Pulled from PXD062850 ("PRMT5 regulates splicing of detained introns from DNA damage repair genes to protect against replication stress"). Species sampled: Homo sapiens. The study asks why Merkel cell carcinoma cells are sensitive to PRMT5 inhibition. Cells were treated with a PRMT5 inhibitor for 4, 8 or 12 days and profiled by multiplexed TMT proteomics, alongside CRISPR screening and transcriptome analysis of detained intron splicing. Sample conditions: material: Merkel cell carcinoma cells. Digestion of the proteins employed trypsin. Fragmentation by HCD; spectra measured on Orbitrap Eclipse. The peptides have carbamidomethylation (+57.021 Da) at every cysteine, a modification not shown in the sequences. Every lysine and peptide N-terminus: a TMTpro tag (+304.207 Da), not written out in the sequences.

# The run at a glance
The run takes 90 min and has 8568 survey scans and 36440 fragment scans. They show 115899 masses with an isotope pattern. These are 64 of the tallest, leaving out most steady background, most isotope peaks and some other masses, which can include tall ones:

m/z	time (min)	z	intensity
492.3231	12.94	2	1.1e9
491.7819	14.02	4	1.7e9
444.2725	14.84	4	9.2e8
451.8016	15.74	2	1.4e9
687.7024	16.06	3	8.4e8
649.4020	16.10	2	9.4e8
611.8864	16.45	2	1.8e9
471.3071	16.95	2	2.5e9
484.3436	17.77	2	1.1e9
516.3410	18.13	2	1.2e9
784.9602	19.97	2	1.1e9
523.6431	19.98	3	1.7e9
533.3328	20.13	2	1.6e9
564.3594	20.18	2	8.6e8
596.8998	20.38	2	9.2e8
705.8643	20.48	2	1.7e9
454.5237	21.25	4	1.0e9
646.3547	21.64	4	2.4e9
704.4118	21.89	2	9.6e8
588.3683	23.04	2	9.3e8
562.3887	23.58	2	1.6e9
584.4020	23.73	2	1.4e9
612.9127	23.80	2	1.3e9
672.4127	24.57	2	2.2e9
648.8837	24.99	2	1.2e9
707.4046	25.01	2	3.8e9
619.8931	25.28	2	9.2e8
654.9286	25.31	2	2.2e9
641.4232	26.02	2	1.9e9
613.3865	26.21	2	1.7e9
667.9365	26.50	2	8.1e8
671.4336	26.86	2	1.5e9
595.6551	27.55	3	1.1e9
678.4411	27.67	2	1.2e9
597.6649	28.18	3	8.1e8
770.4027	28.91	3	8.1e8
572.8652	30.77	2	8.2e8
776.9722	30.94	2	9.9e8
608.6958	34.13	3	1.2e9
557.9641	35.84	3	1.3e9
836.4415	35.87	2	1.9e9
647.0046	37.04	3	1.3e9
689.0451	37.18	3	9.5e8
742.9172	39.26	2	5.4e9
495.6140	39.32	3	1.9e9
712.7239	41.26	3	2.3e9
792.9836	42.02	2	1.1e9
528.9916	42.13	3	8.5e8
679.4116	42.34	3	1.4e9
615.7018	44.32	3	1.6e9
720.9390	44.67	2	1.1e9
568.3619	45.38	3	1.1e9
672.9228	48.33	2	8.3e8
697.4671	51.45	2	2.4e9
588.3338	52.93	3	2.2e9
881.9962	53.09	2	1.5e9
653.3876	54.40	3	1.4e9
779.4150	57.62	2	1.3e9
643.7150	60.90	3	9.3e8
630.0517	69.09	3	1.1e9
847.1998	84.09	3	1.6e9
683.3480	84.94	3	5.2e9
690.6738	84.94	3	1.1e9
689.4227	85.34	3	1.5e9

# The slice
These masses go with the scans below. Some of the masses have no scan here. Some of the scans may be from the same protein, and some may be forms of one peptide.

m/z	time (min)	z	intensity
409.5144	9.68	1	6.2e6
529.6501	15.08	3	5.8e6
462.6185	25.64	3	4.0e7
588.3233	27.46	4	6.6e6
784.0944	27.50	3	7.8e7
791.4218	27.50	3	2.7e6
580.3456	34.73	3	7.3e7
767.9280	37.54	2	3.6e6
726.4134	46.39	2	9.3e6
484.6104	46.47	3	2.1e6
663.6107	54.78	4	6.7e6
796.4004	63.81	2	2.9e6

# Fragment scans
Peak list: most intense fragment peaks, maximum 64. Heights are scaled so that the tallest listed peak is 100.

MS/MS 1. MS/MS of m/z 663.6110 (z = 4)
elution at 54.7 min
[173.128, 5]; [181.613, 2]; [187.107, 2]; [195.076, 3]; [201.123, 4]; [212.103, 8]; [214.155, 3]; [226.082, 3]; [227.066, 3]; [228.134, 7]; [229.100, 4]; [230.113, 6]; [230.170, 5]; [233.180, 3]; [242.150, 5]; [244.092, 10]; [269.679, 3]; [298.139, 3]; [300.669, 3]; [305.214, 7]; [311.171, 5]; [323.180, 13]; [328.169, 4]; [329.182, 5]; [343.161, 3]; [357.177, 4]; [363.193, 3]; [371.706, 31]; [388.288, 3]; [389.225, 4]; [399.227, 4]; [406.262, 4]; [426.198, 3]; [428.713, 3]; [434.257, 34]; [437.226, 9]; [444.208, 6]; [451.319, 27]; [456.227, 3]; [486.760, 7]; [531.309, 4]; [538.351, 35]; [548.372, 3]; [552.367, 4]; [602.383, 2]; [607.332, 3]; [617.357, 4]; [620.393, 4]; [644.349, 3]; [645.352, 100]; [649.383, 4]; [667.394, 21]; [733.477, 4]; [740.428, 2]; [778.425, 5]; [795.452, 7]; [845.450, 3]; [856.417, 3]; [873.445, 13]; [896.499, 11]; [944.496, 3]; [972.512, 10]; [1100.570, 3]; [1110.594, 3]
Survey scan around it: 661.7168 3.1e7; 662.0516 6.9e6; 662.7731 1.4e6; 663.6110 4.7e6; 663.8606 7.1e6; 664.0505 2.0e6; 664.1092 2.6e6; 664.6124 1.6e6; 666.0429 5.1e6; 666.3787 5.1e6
Candidate peptides: {"EPNPMVQLSIQDVTQESK": "very high, 99%"}
Source protein: Extended synaptotagmin-1 (ESYT1, Q9BSJ8)
Fragment matches:
173.128,int. LS-28
201.123,int. LS
212.103,int. PN
214.155,int. QL-28
228.134,int. VQ
229.100,int. PM
230.113,int. TQ
242.150,int. QL
244.092,int. QD
269.679,y2^2
305.214,intact tag
311.171,int. QLS-18
328.169,int. PMV
329.182,int. QLS
343.161,int. QDV
357.177,int. IQD
389.225,y4-18^2
406.262,a1
434.257,b1
444.208,int. SIQD
451.319,y1
456.227,int. PMVQ
531.309,b2
538.351,y2
617.357,a3
645.352,b3
649.383,y3-18
667.394,y3
778.425,y4-17
795.452,y4
845.450,a5
856.417,b5-17
873.445,b5
896.499,y5
972.512,b6
1100.570,b7
1110.594,y7

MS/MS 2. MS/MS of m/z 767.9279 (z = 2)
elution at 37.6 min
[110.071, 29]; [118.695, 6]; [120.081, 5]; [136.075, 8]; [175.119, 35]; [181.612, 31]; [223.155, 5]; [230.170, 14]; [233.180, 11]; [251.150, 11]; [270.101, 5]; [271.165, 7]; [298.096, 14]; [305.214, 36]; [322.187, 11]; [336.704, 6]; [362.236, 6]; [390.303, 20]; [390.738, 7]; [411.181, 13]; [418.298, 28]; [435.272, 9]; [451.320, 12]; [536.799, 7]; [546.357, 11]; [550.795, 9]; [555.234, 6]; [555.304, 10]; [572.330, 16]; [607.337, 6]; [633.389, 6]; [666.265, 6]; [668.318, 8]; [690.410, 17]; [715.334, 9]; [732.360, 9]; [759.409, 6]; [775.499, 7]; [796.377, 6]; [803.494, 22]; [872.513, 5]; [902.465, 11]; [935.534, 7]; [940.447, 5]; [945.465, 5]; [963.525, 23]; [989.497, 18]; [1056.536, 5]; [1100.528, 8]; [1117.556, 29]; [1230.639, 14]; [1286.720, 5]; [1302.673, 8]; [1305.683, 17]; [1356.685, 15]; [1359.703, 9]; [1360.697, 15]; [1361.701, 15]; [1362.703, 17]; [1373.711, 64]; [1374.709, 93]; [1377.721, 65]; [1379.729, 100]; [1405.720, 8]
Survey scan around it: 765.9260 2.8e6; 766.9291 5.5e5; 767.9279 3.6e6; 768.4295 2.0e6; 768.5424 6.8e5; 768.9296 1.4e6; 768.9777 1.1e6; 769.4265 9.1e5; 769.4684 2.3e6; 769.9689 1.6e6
Candidate peptides: {"LQSGICHLFR": "very high, 99%"}
Source protein: Aspartate--tRNA ligase, cytoplasmic (DARS1, P14868)
Fragment matches:
110.071,Imm-H
120.081,Imm-F
175.119,y1
305.214,intact tag
322.187,y2
390.303,a1
411.181,int. ICH
418.298,b1
435.272,y3
546.357,b2
550.795,b7^2
555.304,y4-17
572.330,y4
607.337,b8^2
633.389,b3
690.410,b4
715.334,y5-17
732.360,y5
759.409,prec-17^2
775.499,a5
803.494,b5
902.465,y7
935.534,a6
963.525,b6
989.497,y8
1100.528,y9-17
1117.556,y9

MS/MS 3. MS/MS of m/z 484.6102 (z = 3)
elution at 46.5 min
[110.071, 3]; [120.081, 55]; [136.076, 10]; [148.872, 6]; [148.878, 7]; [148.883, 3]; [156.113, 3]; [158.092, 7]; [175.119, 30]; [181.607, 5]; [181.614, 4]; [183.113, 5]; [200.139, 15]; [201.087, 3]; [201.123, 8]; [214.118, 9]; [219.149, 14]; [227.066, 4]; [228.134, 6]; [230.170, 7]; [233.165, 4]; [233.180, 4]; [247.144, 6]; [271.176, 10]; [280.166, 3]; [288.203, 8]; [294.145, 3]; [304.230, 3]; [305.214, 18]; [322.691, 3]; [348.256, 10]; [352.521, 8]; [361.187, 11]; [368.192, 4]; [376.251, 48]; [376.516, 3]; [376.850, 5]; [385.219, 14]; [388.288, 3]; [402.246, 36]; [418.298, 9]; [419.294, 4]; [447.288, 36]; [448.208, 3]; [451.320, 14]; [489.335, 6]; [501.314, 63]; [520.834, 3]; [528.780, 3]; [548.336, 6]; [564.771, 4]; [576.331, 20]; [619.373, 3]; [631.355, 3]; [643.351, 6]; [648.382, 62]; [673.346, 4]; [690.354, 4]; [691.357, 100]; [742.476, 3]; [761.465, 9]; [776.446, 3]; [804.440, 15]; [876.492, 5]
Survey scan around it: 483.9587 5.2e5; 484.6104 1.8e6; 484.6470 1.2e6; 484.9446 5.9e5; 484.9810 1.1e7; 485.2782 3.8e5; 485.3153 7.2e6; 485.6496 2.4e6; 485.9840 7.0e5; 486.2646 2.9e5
Candidate peptides: {"AAEDLFVNIR": "very high, 99%"}
Source protein: Nck-associated protein 1 (NCKAP1, Q9Y2A7)
Fragment matches:
120.081,Imm-F
158.092,y1-17
175.119,y1
200.139,int. NI-28
201.087,int. AE
214.118,int. VN
219.149,int. FV-28
228.134,int. NI
247.144,int. FV
271.176,y2-17
288.203,y2
305.214,intact tag
348.256,a1
361.187,int. FVN
376.251,b1
385.219,y3-17
402.246,y3
419.294,a2
447.288,b2
501.314,y4
548.336,a3
576.331,b3
631.355,y5-17
648.382,y5
673.346,b4-18
691.357,b4
761.465,y6
776.446,a5
804.440,b5
876.492,y7

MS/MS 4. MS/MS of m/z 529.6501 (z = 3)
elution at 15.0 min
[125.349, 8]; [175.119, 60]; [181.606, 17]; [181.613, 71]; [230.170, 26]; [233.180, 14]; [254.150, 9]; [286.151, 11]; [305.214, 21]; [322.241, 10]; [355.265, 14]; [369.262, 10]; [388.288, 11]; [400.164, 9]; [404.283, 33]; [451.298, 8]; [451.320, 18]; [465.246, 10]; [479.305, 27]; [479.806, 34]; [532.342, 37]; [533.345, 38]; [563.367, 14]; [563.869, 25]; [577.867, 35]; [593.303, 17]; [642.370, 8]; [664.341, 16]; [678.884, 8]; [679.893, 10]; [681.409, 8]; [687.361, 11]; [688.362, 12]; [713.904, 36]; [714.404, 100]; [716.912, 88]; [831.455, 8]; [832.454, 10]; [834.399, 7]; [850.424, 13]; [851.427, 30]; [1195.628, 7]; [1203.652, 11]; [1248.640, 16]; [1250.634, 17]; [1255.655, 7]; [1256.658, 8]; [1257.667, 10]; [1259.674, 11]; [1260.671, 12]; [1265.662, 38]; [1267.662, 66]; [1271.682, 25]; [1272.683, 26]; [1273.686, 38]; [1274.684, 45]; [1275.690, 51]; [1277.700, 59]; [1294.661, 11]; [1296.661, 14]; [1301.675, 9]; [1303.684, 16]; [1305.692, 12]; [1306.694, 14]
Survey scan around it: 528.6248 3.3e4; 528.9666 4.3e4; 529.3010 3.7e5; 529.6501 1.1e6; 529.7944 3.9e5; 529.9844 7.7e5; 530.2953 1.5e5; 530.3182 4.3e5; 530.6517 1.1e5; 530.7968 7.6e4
Candidate peptides: {"KYGPVMQR": "low, 60%"}
Source protein: Nck-associated protein 1 (NCKAP1, Q9Y2A7), if the peptide is right
Fragment matches:
175.119,y1
286.151,y2-17
305.214,intact tag
369.262,b1^2
479.305,b3^2
687.361,y6
850.424,y7

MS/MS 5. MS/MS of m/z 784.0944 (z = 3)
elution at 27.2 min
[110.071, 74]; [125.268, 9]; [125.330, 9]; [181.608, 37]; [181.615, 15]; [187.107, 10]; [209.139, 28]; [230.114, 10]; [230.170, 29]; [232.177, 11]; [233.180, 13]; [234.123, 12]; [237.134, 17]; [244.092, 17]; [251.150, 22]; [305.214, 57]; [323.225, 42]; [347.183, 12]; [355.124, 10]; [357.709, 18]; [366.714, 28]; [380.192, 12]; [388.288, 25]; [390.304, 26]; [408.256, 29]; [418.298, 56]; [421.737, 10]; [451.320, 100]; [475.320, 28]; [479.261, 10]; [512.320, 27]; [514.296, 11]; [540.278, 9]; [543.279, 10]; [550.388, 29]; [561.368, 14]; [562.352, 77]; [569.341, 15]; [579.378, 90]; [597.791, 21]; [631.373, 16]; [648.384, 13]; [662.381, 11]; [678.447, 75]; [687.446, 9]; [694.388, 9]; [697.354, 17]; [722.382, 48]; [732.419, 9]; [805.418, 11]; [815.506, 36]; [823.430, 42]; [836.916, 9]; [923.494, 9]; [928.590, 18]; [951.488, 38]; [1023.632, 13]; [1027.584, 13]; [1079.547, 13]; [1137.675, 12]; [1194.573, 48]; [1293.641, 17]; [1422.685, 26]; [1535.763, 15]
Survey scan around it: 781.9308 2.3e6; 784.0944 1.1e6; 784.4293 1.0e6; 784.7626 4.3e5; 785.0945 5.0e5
Candidate peptides: {"IGSCTQQDVELHVQK": "very high, 99%"}
Source protein: Aspartate--tRNA ligase, cytoplasmic (DARS1, P14868)
Fragment matches:
110.071,Imm-H
209.139,int. HV-28
230.114,int. TQ
237.134,int. HV
244.092,int. QD
251.150,int. LH
305.214,intact tag
380.192,int. ELH
390.304,a1
408.256,y4^2
418.298,b1
451.320,y1
475.320,b2
479.261,int. VELH
561.368,y2-18
562.352,b3
579.378,y2
678.447,y3
694.388,a4
722.382,b4
805.418,b5-18
815.506,y4
823.430,b5
836.916,b12^2
923.494,a6
928.590,y5
951.488,b6
1079.547,b7
1194.573,b8
1293.641,b9
1422.685,b10
1535.763,b11

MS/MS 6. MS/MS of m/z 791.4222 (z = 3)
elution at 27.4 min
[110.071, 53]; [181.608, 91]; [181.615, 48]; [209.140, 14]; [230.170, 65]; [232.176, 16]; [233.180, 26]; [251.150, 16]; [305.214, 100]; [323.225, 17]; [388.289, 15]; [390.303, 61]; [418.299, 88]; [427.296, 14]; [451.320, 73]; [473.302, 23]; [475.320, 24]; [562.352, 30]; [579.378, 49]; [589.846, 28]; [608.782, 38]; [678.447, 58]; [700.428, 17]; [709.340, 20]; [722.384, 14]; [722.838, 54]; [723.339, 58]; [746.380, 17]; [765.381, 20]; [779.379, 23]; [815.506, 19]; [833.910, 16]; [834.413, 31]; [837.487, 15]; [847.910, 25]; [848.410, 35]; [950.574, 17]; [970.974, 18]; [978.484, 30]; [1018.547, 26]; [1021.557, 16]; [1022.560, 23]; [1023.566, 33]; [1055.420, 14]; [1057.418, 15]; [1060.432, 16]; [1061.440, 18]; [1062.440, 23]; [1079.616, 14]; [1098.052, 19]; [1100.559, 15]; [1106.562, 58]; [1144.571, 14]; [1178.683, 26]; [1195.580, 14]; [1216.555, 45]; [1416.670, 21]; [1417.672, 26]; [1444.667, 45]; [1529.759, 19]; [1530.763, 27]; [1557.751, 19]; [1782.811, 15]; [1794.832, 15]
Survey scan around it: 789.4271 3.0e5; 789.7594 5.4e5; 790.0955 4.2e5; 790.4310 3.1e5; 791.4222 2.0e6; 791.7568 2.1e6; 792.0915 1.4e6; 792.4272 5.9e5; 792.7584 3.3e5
Candidate peptides: unknown

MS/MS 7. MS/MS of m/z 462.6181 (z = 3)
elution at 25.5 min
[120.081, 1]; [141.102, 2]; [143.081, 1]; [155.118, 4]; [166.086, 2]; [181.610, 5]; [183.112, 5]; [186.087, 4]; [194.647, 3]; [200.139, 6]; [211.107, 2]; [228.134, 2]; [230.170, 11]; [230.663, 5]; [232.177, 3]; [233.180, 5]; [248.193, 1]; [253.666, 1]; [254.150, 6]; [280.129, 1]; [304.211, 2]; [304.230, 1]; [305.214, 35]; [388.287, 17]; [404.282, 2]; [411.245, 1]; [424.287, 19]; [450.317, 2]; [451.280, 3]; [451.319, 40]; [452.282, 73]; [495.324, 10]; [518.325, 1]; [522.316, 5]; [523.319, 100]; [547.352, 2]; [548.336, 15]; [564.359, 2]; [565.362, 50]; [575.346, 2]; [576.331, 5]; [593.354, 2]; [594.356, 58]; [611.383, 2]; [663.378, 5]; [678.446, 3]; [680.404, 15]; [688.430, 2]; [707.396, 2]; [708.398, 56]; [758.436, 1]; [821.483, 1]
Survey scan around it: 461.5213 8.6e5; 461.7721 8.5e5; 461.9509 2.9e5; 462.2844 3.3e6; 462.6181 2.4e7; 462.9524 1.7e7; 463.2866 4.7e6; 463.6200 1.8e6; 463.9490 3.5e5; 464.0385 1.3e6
Candidate peptides: {"FAANINK": "very high, 99%"}
Source protein: Aspartate--tRNA ligase, cytoplasmic (DARS1, P14868)
Fragment matches:
120.081,Imm-F
143.081,int. AA
186.087,int. AN
200.139,int. NI-28
228.134,int. NI
305.214,intact tag
424.287,a1
451.319,y1
452.282,b1
495.324,a2
523.319,b2
547.352,y2-18
548.336,y2-17
565.362,y2
594.356,b3
678.446,y3
680.404,a4
708.398,b4
821.483,b5

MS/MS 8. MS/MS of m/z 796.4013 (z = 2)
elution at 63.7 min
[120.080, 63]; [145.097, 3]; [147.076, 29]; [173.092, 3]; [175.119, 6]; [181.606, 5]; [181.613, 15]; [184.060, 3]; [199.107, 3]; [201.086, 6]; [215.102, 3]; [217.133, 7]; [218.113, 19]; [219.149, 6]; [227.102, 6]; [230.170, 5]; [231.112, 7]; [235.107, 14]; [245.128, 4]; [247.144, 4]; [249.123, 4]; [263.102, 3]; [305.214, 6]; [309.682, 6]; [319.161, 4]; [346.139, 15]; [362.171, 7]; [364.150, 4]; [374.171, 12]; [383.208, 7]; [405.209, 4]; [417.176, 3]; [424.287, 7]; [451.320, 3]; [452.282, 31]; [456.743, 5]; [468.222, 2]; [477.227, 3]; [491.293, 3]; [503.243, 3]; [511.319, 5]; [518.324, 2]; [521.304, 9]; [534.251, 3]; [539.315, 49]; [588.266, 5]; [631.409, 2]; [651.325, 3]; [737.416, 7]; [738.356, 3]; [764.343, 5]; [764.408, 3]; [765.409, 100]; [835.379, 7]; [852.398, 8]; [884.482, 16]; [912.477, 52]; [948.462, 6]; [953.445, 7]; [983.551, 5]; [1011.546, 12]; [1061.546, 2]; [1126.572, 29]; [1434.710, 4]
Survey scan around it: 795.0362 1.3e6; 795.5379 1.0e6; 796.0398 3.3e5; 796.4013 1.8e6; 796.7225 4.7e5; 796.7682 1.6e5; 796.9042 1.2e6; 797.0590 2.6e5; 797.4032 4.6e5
Candidate peptides: {"FSPEFVDFTAQ": "very high, 99%"}
Source protein: Dual specificity mitogen-activated protein kinase kinase 3 (MAP2K3, P46734)
Fragment matches:
120.080,Imm-F
145.097,int. TA-28
147.076,y1
173.092,int. TA
199.107,int. PE-28
201.086,y2-17
215.102,int. VD
218.113,y2
219.149,int. FV-28
227.102,int. PE
231.112,int. FT-18
235.107,int. DF-28
247.144,int. FV
249.123,int. FT
263.102,int. DF
305.214,intact tag
319.161,y3
346.139,int. DFT-18
362.171,int. FVD
364.150,int. DFT
374.171,int. PEF
424.287,a1
452.282,b1
511.319,a2
521.304,b2-18
539.315,b2
588.266,int. PEFVD
737.416,a4
765.409,b4
884.482,a5
912.477,b5
983.551,a6
1011.546,b6
1126.572,b7

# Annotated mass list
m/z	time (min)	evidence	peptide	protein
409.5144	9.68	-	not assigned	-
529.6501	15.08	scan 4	KYGPVMQR (uncertain)	NCKAP1, if the peptide is right
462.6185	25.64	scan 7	FAANINK	DARS1
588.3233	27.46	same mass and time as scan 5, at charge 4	IGSCTQQDVELHVQK	DARS1
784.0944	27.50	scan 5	IGSCTQQDVELHVQK	DARS1
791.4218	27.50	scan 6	not assigned	-
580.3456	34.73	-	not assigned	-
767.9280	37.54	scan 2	LQSGICHLFR	DARS1
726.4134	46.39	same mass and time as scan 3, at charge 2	AAEDLFVNIR	NCKAP1
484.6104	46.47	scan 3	AAEDLFVNIR	NCKAP1
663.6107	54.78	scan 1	EPNPMVQLSIQDVTQESK	ESYT1
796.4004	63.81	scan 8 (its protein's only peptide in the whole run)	FSPEFVDFTAQ	MAP2K3 (rests on one peptide)

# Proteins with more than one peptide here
- Scans 2, 5 and 7: 3 peptides of Aspartate--tRNA ligase, cytoplasmic (DARS1, P14868). These scans cover residues 104-110, 127-141 and 198-207 of its 501 residues.